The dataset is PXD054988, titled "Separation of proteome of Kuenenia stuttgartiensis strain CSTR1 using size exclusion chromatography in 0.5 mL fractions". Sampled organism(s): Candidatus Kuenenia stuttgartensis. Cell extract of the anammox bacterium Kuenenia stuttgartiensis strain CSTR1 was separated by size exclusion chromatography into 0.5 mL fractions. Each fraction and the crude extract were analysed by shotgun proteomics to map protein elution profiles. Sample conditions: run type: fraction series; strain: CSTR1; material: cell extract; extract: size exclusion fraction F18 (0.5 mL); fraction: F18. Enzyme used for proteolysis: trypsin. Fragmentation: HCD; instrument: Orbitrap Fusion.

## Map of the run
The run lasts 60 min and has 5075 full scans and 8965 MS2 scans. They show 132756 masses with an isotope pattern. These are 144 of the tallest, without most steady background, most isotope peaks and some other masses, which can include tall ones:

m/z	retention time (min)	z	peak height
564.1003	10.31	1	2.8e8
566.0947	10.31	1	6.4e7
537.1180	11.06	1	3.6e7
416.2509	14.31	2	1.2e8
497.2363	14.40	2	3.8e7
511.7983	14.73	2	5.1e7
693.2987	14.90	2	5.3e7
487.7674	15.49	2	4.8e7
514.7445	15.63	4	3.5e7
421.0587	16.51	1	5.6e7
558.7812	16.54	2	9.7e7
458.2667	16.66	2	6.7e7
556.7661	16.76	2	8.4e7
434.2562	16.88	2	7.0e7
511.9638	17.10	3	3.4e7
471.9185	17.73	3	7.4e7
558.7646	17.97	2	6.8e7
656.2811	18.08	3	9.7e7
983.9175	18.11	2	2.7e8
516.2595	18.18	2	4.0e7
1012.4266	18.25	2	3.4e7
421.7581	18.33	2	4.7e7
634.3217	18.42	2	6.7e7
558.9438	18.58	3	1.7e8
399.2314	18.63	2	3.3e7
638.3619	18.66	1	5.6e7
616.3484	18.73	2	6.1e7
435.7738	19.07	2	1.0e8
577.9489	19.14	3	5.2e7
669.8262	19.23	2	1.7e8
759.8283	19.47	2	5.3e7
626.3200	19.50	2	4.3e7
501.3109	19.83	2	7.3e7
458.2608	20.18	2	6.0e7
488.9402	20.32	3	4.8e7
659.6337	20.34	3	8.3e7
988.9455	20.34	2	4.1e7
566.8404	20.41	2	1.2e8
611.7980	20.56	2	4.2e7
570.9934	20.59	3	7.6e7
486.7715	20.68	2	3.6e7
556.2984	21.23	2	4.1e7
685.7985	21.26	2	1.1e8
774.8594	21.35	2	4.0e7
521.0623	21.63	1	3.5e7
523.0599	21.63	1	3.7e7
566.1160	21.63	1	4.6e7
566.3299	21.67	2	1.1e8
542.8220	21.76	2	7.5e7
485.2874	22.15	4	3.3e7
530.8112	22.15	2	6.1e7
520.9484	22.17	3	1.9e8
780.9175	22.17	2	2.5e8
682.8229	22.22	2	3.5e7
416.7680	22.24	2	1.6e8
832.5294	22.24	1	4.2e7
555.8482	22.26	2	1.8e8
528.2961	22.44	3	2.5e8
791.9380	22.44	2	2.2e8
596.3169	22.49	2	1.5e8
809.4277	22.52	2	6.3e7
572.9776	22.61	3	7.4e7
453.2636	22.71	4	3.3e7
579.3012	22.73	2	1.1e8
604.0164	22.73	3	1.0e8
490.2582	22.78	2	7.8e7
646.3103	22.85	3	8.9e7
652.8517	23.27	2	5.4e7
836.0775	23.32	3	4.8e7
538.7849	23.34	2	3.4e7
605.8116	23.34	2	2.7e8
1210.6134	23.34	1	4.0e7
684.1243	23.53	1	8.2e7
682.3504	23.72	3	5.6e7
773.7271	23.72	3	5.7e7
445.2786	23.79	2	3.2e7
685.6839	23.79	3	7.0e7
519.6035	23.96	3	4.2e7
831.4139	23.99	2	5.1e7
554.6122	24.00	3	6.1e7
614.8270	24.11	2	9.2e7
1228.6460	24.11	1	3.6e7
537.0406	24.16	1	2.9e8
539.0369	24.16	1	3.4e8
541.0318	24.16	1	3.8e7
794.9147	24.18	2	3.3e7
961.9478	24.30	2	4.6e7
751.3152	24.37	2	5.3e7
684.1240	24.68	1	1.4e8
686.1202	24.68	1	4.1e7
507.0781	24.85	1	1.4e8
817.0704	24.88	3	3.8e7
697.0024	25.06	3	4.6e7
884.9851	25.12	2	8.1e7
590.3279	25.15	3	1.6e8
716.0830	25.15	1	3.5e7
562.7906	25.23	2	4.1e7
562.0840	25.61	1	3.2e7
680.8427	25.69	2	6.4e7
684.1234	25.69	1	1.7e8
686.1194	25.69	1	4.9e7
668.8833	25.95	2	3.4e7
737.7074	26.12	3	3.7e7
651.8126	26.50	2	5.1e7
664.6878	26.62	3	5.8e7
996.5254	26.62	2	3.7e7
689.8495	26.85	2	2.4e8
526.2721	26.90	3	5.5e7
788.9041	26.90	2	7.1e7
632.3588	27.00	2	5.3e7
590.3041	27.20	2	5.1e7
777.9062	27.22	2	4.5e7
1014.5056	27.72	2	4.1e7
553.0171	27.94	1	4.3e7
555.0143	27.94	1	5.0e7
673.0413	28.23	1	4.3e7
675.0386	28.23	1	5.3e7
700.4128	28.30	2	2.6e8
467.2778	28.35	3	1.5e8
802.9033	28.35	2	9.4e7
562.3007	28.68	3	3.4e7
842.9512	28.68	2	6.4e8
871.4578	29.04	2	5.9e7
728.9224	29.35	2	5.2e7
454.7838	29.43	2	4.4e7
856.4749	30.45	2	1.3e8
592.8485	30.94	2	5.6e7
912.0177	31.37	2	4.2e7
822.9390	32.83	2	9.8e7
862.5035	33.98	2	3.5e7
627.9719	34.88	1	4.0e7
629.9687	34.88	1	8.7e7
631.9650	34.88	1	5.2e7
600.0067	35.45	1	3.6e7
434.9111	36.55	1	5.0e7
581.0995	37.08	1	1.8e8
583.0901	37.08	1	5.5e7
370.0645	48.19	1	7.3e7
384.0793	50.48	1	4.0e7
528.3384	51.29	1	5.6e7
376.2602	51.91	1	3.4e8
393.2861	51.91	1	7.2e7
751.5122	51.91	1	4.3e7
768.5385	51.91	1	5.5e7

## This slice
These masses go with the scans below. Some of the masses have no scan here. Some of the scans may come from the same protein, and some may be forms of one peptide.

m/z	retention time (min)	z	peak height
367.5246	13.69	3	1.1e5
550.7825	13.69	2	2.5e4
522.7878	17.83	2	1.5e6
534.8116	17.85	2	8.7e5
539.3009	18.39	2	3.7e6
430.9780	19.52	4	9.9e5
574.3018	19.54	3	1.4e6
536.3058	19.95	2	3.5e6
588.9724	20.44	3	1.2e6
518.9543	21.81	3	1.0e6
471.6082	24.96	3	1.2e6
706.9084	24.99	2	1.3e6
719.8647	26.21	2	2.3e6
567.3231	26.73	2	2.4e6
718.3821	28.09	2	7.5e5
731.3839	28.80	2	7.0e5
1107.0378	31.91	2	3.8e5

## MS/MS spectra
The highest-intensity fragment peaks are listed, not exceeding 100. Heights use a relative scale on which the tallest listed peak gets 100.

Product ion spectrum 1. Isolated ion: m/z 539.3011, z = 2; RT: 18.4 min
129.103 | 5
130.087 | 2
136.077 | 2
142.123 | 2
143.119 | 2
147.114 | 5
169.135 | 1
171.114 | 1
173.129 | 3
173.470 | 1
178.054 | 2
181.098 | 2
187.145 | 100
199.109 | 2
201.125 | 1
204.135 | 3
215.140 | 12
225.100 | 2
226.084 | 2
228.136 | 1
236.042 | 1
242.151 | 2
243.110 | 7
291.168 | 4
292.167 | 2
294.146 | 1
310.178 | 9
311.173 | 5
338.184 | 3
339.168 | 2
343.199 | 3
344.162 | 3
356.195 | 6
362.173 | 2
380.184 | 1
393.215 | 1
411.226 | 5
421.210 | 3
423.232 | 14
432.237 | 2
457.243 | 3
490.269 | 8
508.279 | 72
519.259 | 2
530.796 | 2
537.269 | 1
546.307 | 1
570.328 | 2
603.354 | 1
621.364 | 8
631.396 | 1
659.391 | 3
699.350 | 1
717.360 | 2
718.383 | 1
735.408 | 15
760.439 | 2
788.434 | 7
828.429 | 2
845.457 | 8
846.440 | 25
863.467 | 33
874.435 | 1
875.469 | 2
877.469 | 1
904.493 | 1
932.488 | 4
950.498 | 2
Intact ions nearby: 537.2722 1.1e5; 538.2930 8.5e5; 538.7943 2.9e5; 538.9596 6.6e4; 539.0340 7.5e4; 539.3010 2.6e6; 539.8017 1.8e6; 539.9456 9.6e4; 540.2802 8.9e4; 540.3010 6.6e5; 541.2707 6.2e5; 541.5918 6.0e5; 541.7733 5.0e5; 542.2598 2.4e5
Shortlist:
  TIQNIPTYK | 0.99
Peak assignments: y1-H2O (129.10); y1-NH3 (130.09); imm Y (136.08); y1 (147.11); int PT-CO (171.11); int PT-H2O (181.10); a2 (187.15); int PT (199.11); b2 (215.14); int NI (228.14); int IQ (242.15); int QN (243.11); y2-H2O (292.17); y2 (310.18); b3 (343.20); int PTY-H2O (344.16); int IQN (356.20); int PTY (362.17); y3-H2O (393.22); y3 (411.23); y7-H2O++ (423.23); y7++ (432.24); b4 (457.24); y4-H2O (490.27); y4 (508.28); precursor-NH3++ (530.80); b5 (570.33); y5-H2O (603.35); y5 (621.36); y6-NH3 (718.38); y6 (735.41); y7-H2O (845.46); y7-NH3 (846.44); y7 (863.47)

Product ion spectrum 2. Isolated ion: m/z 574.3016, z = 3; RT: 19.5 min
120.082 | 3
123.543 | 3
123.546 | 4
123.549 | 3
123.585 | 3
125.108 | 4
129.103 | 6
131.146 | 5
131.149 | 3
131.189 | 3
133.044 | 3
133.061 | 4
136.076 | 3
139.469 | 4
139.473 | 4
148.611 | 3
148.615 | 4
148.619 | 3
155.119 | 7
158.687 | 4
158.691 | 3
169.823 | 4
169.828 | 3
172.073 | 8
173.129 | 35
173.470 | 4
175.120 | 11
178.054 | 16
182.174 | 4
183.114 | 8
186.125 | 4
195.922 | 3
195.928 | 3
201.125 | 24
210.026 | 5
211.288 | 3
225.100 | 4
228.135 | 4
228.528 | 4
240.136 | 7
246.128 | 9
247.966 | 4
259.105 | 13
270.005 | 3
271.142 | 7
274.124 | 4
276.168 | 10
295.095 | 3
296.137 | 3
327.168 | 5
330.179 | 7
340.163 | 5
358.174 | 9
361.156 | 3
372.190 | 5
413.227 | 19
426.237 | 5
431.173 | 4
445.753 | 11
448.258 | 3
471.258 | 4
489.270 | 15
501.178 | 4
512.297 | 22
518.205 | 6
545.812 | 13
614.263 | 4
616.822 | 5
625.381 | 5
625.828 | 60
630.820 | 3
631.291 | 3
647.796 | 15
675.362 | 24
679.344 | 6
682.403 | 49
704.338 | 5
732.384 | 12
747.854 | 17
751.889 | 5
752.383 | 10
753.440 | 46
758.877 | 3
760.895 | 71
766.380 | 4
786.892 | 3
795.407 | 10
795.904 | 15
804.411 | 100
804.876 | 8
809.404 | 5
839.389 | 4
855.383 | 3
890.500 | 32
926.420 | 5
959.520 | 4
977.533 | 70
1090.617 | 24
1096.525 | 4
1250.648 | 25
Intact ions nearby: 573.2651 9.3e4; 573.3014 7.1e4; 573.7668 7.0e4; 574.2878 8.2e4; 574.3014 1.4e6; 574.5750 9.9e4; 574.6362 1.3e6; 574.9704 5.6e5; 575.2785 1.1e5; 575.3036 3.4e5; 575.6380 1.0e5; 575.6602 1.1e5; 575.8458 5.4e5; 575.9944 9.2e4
Shortlist:
  LSGNVC[Carbamidomethyl]ISHAGIVHTR | 0.99
Peak assignments: imm C(cam) (133.04); int GN (172.07); a2 (173.13); y1 (175.12); b2-H2O (183.11); b2 (201.13); int SH (225.10); b3-H2O (240.14); int C[Carbamidomethyl]I-CO (246.13); int SGN (259.11); int GNV (271.14); int C[Carbamidomethyl]I (274.12); y2 (276.17); int SHA (296.14); int SGNV (358.17); int C[Carbamidomethyl]IS (361.16); b4 (372.19); y3 (413.23); int GNVC[Carbamidomethyl] (431.17); y8++ (445.75); b5 (471.26); y9++ (489.27); y4 (512.30); y10++ (545.81); b6-NH3 (614.26); y11-H2O++ (616.82); y5 (625.38); y11++ (625.83); b6 (631.29); y12++ (675.36); y6 (682.40); y13++ (732.38); y14-H2O++ (751.89); y14-NH3++ (752.38); y7 (753.44); y14++ (760.90); y15-H2O++ (795.41); y15-NH3++ (795.90); y15++ (804.41); y8 (890.50); y9-H2O (959.52); y9 (977.53); y10 (1090.62); b11 (1096.53); y11 (1250.65)

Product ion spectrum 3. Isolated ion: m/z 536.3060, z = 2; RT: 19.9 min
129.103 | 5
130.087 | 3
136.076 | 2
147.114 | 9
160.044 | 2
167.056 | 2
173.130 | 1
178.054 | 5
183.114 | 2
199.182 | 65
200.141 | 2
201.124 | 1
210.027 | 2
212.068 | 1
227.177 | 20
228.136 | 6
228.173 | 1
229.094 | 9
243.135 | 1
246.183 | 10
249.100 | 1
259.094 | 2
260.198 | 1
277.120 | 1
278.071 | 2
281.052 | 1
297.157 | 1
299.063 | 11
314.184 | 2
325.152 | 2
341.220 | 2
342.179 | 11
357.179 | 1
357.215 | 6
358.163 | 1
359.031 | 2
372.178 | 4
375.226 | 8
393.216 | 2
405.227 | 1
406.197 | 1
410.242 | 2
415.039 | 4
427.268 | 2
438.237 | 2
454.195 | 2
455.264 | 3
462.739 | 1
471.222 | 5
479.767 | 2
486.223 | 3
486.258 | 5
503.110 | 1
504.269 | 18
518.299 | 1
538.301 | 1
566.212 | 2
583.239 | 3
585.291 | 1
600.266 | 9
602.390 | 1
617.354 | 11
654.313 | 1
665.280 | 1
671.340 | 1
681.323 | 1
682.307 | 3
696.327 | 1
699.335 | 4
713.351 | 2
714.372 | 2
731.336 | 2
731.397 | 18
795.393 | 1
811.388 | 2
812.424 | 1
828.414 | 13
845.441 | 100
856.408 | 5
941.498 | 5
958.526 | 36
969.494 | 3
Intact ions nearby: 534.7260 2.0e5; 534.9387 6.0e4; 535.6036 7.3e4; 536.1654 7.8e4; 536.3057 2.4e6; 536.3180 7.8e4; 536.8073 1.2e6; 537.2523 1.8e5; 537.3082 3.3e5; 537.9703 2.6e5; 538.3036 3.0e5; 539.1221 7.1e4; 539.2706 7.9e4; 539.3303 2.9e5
Shortlist:
  ILNNIEEVK | 0.99
Peak assignments: y1-H2O (129.10); y1-NH3 (130.09); y1 (147.11); a2 (199.18); int LN-CO (200.14); b2 (227.18); int LN (228.14); y2-H2O (228.17); int NN (229.09); int IE (243.14); y2 (246.18); int EE (259.09); b3 (341.22); int LNN (342.18); int NIE (357.18); y3-H2O (357.22); int EEV (358.16); int IEE (372.18); y3 (375.23); a4 (427.27); b4-NH3 (438.24); b4 (455.26); int NNIE (471.22); y8++ (479.77); int NIEE (486.22); y4-H2O (486.26); y4 (504.27); y5 (617.35); y6-NH3 (714.37); y6 (731.40); y7-NH3 (828.41); y7 (845.44); y8-NH3 (941.50); y8 (958.53)

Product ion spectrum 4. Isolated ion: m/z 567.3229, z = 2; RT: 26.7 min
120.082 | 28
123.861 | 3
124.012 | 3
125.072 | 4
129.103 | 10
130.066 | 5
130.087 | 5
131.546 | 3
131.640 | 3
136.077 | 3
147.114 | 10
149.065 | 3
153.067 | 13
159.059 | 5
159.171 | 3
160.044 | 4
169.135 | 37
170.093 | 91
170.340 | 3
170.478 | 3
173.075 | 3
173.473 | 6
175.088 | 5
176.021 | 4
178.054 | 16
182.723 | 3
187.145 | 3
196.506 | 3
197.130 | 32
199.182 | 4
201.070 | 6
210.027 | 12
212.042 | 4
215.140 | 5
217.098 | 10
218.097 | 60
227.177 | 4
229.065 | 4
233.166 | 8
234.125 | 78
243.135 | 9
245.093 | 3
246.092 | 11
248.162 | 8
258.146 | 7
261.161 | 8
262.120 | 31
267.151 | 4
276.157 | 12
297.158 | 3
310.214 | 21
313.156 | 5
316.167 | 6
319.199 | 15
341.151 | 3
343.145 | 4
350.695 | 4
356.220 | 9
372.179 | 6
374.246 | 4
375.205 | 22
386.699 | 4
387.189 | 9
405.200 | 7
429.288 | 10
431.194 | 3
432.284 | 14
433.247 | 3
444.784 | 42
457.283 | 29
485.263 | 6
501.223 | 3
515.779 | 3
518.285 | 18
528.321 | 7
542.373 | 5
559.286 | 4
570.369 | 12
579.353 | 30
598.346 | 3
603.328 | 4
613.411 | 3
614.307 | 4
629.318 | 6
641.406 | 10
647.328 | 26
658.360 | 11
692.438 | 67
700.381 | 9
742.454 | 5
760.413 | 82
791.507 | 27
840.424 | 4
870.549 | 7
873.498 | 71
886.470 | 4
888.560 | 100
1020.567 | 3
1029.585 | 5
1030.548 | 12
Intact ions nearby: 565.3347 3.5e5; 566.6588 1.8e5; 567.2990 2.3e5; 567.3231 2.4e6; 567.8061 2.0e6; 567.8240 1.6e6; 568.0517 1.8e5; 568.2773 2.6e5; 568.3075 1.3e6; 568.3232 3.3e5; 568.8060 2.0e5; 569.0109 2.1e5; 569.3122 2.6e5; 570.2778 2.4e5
Shortlist:
  NMPVIFIATK | 0.99
Peak assignments: imm F (120.08); y1-H2O (129.10); y1-NH3 (130.09); y1 (147.11); a2 (218.10); b2-NH3 (229.07); b2 (246.09); y2 (248.16); int PVI (310.21); y3 (319.20); b3 (343.15); int IFI (374.25); y4 (432.28); int FIAT (433.25); y8++ (444.78); int PVIF (457.28); int PVIFI (570.37); y5 (579.35); int PVIFIA (641.41); y6 (692.44); y7 (791.51); y8-H2O (870.55); y8 (888.56)

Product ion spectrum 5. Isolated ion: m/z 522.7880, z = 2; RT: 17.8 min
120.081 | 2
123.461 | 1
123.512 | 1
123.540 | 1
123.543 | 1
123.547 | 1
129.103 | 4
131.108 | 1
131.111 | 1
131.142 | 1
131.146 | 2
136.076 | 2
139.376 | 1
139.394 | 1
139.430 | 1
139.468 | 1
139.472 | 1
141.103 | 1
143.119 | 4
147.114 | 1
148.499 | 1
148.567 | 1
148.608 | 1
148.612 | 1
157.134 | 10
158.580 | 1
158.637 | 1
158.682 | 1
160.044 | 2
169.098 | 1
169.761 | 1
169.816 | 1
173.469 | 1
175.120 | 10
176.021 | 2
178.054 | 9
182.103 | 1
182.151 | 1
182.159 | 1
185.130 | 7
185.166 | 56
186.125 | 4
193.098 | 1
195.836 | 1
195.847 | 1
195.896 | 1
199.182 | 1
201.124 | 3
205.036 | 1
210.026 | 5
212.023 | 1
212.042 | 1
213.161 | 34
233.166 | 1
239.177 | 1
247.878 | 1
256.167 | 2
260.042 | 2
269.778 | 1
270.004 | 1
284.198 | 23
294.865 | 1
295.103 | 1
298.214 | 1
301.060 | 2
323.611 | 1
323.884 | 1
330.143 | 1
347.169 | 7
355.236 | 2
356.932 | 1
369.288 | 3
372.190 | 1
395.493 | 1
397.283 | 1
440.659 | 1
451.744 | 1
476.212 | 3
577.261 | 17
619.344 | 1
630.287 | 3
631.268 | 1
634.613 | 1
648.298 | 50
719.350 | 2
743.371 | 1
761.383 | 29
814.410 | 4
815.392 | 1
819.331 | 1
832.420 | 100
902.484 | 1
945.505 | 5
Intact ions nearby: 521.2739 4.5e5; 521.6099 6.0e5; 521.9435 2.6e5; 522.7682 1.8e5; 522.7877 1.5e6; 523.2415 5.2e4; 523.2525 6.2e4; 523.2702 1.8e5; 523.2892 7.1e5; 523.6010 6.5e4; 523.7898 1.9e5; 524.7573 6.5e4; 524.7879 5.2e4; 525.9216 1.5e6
Shortlist:
  VIAIATEGDR | 0.99
Peak assignments: int IA-CO (157.13); y1 (175.12); int IA (185.13); a2 (185.17); b2 (213.16); int AIA (256.17); b3 (284.20); int IAI (298.21); y3-NH3 (330.14); y3 (347.17); a4 (369.29); y7-H2O++ (372.19); b4 (397.28); y4 (476.21); y5 (577.26); y6-H2O (630.29); y6-NH3 (631.27); y6 (648.30); y7-H2O (743.37); y7 (761.38); y8-H2O (814.41); y8-NH3 (815.39); y8 (832.42); y9 (945.51)

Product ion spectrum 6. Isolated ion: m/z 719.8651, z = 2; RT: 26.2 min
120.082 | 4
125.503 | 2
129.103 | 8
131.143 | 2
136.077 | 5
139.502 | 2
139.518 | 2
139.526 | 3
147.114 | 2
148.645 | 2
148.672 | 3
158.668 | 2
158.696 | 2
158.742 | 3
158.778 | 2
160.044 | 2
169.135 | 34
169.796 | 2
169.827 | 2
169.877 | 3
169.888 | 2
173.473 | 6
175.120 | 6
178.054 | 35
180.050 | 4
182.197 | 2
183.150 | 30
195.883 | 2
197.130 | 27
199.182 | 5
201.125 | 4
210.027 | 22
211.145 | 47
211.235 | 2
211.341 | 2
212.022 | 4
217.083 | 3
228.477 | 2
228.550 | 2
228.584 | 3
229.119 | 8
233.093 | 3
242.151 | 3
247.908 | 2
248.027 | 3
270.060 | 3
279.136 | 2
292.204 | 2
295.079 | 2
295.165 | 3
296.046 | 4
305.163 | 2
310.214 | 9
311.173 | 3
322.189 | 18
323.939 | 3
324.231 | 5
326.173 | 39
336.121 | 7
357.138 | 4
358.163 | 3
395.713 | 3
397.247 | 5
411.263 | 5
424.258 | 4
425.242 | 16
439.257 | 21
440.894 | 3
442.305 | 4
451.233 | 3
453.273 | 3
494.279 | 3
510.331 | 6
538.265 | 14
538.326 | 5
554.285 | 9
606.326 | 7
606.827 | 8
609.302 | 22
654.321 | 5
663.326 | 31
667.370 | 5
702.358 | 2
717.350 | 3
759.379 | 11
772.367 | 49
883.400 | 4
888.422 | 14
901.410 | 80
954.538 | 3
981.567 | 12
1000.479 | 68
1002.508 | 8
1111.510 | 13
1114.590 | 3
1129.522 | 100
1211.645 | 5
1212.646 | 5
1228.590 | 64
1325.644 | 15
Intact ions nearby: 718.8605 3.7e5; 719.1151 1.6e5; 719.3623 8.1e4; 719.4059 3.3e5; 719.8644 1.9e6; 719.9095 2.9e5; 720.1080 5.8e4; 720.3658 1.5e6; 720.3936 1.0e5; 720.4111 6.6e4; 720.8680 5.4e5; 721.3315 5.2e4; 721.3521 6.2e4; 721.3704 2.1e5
Shortlist:
  LPVEVEYASEFR | 0.90
  IPVEVEYASEFR | 0.05
I/L variants: identical fragment masses.
Peak assignments (first sequence): imm F (120.08); imm Y (136.08); int PV-CO (169.14); y1 (175.12); a2 (183.15); int PV (197.13); int VE-CO (201.13); b2 (211.15); int SE (217.08); int VE (229.12); b3-H2O (292.20); y2-NH3 (305.16); b3 (310.21); y2 (322.19); int PVE (326.17); int EVE (358.16); a4 (411.26); int PVEV (425.24); b4 (439.26); y3 (451.23); a5 (510.33); y4 (538.27); b5 (538.33); int PVEVE (554.29); y5 (609.30); y11-H2O++ (654.32); y11++ (663.33); b6 (667.37); int PVEVEY (717.35); y6 (772.37); y7-H2O (883.40); y7 (901.41); y8 (1000.48); y9-H2O (1111.51); y9 (1129.52); y10 (1228.59); y11 (1325.64)
Probably mixed in: LLPLIEGGVQEGGR, 2+, precursor 719.41. Ions: b3 (324.23); y7 (702.36); y8 (759.38); y9 (888.42); y11 (1114.59); y12 (1211.65)

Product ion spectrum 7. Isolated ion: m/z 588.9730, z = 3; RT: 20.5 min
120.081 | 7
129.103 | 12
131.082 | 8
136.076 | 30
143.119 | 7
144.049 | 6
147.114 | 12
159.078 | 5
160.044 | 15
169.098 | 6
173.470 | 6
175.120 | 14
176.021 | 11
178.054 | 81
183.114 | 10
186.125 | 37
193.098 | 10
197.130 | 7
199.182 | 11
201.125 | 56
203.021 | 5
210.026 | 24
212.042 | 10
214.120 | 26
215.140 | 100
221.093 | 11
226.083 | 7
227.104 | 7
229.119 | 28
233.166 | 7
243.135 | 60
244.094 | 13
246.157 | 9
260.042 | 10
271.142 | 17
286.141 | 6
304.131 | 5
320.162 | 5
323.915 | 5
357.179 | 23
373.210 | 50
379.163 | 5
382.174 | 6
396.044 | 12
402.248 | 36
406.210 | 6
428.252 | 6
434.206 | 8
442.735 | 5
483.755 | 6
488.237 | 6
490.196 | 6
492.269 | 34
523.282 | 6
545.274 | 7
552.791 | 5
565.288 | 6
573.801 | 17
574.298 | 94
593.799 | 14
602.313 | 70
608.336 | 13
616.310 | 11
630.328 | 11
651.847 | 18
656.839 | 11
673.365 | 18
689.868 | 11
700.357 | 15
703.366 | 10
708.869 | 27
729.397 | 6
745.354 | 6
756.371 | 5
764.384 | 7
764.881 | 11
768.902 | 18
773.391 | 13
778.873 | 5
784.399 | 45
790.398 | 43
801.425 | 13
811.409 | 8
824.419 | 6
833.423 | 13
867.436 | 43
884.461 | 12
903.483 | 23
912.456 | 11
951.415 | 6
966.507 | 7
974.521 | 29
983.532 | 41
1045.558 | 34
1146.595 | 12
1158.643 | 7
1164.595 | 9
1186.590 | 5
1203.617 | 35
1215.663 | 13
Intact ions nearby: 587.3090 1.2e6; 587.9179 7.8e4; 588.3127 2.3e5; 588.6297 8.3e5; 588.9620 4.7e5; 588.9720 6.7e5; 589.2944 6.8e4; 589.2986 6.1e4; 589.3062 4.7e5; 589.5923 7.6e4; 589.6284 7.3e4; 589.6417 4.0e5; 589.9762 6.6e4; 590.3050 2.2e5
Shortlist:
  VEGTYGLAAISSKDPEK | 0.99
Peak assignments: y1-H2O (129.10); imm Y (136.08); y1 (147.11); a2 (201.13); b2 (229.12); b3 (286.14); y3 (373.21); int GTYG (379.16); y4 (488.24); y10++ (523.28); y12++ (608.34); y13++ (689.87); y6 (703.37); y15++ (768.90); b8-H2O (773.39); y7 (790.40); y16-H2O++ (824.42); y16++ (833.42); y8 (903.48); y9 (974.52); y10 (1045.56); y11 (1158.64); y12 (1215.66)

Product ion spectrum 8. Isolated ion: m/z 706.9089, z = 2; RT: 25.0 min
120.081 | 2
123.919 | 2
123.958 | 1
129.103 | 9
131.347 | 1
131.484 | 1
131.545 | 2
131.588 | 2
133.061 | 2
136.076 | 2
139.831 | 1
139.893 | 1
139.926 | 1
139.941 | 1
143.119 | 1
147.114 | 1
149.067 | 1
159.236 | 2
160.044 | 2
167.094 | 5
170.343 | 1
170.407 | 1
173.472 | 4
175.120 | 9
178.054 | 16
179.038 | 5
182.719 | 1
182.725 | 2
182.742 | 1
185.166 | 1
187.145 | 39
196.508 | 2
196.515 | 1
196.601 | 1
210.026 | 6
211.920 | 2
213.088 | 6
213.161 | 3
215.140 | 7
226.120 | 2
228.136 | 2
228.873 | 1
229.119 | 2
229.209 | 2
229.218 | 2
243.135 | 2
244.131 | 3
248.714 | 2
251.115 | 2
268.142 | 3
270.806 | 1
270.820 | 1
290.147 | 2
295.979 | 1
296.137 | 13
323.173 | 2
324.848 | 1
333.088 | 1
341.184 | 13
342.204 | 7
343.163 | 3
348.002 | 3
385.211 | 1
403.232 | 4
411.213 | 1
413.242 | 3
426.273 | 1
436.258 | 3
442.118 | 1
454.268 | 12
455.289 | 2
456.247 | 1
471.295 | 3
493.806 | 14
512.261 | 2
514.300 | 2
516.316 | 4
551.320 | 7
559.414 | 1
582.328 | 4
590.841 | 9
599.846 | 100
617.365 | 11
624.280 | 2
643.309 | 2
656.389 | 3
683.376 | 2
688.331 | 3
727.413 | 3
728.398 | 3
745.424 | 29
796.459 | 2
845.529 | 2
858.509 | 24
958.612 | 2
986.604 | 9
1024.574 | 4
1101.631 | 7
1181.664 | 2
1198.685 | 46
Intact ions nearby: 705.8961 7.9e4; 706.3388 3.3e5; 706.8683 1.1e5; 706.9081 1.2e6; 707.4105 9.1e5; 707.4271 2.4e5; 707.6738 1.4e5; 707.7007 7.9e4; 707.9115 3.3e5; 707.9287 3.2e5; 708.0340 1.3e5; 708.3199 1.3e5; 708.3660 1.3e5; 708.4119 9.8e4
Shortlist:
  TIPDKIQTILDR | 0.99
Peak assignments: y1 (175.12); a2 (187.15); int PD (213.09); b2 (215.14); int LD (229.12); int DK (244.13); y2 (290.15); int PDK (341.18); int ILD (342.20); y3 (403.23); int IPDK (454.27); int KIQT (471.30); y8++ (493.81); y4 (516.32); y9++ (551.32); int PDKIQ (582.33); y10-H2O++ (590.84); y10++ (599.85); y5 (617.37); y11++ (656.39); int PDKIQT (683.38); y6-H2O (727.41); y6-NH3 (728.40); y6 (745.42); b7 (796.46); y7 (858.51); y8 (986.60); y9 (1101.63); y10-NH3 (1181.66); y10 (1198.69)

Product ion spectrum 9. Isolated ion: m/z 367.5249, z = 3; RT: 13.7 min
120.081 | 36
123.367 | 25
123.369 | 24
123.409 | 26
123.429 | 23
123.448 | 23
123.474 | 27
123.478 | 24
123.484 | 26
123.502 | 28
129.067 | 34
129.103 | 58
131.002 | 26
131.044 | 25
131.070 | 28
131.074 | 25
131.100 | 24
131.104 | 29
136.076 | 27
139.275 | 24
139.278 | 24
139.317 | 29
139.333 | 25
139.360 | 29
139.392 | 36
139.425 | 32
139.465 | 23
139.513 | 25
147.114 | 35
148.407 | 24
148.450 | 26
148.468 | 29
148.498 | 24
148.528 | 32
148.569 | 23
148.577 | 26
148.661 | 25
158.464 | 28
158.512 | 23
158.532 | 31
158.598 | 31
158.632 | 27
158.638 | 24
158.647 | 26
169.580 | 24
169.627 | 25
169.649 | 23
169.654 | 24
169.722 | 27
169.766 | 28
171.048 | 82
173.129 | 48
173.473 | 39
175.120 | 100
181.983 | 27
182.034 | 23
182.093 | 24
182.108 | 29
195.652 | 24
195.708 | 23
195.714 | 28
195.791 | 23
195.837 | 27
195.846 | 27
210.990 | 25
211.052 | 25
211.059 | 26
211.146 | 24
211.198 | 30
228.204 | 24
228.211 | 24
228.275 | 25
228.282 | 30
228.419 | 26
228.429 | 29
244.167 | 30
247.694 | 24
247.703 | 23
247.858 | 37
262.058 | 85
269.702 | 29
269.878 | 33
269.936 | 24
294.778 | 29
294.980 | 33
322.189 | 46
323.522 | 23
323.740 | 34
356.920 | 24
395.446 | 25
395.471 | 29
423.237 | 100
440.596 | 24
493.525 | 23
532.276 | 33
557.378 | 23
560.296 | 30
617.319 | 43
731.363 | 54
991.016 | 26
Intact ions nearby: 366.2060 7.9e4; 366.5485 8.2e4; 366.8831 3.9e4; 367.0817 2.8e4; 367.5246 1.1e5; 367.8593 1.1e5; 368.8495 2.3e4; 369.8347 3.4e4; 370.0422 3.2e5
Shortlist:
  LQQNGHTFR | 0.90
Peak assignments: imm F (120.08); y1 (175.12); y2 (322.19); y3 (423.24); y4 (560.30); y5 (617.32); y6 (731.36)

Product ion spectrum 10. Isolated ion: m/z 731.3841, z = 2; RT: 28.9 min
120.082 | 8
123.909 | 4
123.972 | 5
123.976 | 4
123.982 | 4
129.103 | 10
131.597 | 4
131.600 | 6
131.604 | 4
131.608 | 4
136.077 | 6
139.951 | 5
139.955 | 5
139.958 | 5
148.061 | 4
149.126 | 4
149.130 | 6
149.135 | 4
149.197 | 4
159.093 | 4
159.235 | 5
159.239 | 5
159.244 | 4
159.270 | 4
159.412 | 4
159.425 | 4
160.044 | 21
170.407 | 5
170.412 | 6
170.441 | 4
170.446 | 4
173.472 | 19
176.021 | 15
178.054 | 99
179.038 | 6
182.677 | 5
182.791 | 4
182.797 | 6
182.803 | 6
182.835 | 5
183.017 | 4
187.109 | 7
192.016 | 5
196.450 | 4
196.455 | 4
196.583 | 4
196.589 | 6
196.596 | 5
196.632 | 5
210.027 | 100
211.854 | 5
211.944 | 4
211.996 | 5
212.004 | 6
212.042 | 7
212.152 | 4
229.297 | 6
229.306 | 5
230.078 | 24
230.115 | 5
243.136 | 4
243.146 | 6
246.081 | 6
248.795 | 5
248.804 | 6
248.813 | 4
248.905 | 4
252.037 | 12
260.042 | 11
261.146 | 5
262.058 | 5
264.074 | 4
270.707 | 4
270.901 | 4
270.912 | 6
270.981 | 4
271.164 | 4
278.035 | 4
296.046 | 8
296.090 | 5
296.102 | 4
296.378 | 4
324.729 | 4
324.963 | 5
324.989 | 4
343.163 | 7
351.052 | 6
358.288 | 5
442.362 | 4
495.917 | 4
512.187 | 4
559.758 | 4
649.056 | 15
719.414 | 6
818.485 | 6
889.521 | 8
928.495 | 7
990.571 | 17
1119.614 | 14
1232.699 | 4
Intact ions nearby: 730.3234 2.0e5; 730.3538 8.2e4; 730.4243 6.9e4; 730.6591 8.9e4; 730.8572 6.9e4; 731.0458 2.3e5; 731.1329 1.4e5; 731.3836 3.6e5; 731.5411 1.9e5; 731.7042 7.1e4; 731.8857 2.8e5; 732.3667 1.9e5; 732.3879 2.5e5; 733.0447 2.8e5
Shortlist:
  DNLETAVMEALKK | 0.90
Peak assignments: y1-H2O (129.10); b2 (230.08); b3 (343.16); y6 (719.41); y7 (818.49); y8 (889.52); y9 (990.57); y10 (1119.61); y11 (1232.70)

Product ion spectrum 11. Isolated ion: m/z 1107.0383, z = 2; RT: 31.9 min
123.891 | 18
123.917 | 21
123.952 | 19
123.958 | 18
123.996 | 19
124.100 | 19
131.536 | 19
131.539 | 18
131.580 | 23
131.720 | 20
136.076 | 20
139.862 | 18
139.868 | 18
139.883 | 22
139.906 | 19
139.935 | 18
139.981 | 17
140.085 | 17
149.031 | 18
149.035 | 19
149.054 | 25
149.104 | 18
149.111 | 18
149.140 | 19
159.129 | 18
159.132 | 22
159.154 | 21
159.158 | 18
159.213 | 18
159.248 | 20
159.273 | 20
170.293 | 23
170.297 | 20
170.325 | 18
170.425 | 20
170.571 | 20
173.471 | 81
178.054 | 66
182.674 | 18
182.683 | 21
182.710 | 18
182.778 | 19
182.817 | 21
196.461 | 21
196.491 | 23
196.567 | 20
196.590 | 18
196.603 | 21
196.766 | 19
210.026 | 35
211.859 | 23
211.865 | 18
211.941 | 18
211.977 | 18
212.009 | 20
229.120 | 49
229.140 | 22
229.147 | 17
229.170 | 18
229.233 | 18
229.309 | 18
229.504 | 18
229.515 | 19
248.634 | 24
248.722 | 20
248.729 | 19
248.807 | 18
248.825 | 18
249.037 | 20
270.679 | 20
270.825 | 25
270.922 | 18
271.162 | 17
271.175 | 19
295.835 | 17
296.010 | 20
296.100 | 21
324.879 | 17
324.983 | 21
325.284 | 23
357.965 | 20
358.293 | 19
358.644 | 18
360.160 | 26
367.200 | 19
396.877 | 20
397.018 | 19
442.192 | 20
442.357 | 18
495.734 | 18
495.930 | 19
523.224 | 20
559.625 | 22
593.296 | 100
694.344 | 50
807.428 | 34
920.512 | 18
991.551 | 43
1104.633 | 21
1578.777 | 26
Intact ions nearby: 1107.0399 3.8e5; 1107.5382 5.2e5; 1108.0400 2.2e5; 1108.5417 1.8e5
Shortlist:
  EVMYLDDNEIAILTPEGYK | 0.98
Peak assignments: imm Y (136.08); b2 (229.12); b3 (360.16); y3 (367.20); b4 (523.22); y5 (593.30); y6 (694.34); y7 (807.43); y8 (920.51); y9 (991.55); y10 (1104.63)

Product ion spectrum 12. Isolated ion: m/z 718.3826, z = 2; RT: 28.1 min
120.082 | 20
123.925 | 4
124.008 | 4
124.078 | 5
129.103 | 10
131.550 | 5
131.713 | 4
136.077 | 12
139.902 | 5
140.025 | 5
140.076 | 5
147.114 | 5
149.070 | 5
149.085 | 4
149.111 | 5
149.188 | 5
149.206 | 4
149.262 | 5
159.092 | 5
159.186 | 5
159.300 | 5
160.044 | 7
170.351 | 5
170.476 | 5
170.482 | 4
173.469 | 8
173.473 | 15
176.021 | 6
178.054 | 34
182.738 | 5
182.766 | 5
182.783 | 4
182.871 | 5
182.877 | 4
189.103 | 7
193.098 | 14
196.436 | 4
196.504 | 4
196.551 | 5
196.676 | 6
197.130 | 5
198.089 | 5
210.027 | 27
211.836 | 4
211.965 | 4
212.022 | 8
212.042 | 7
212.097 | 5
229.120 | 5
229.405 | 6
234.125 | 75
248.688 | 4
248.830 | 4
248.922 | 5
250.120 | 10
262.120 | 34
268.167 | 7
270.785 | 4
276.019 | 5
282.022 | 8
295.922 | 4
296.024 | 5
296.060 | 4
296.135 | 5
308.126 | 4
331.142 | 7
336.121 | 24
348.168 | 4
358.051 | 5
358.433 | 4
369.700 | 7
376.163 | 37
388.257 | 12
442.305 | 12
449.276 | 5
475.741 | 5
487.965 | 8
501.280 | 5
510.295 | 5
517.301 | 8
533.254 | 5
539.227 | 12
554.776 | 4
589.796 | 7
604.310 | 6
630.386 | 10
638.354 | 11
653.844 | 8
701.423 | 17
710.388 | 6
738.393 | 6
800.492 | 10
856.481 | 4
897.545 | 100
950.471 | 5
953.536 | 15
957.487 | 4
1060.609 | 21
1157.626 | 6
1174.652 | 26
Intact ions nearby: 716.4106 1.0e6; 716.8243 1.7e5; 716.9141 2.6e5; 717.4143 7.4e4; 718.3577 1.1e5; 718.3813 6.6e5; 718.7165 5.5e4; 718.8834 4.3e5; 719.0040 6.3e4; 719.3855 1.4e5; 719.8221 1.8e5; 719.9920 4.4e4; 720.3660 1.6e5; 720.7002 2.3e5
Shortlist:
  [Carbamidomethyl]-GFNYPVALEGALK | 0.70
Peak assignments: imm F (120.08); y1-H2O (129.10); imm Y (136.08); y1 (147.11); int PV (197.13); a2 (234.13); b2 (262.12); int PVA (268.17); a3 (348.17); b3 (376.16); y4 (388.26); y9++ (449.28); int PVALE (510.30); y5 (517.30); b4 (539.23); y6 (630.39); y7 (701.42); y8 (800.49); y9 (897.55); y10 (1060.61); y11-NH3 (1157.63); y11 (1174.65)

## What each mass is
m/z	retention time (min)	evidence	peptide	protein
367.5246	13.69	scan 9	LQQNGHTFR	glmS
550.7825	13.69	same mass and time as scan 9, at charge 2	LQQNGHTFR	glmS
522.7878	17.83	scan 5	VIAIATEGDR	glmS
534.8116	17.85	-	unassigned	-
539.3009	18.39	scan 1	TIQNIPTYK	glmS
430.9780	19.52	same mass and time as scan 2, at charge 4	LSGNVC[Carbamidomethyl]ISHAGIVHTR	glmS
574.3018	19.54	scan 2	LSGNVC[Carbamidomethyl]ISHAGIVHTR	glmS
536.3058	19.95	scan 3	ILNNIEEVK	glmS
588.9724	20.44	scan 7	VEGTYGLAAISSKDPEK	glmS
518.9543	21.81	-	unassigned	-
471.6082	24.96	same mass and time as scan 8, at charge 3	TIPDKIQTILDR	glmS
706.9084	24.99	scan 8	TIPDKIQTILDR	glmS
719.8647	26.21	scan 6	LPVEVEYASEFR	glmS
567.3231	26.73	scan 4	NMPVIFIATK	glmS
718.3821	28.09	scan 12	[Carbamidomethyl]-GFNYPVALEGALK (uncertain)	glmS, if the peptide is right
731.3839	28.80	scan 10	DNLETAVMEALKK	glmS
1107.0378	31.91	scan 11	EVMYLDDNEIAILTPEGYK	glmS

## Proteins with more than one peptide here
- Scans 1, 2, 3, 4, 5, 6, 7, 8, 9, 10 and 11: 11 peptides of Glutamine--fructose-6-phosphate aminotransferase [isomerizing] (glmS, Q1PYG0, Kuenenia stuttgartiensis). These scans cover residues 58-73, 113-121, 139-168, 202-220, 223-231, 321-332, 439-450, 513-522, 529-537 and 543-552 of its 608 residues. Scan 12 may belong here too.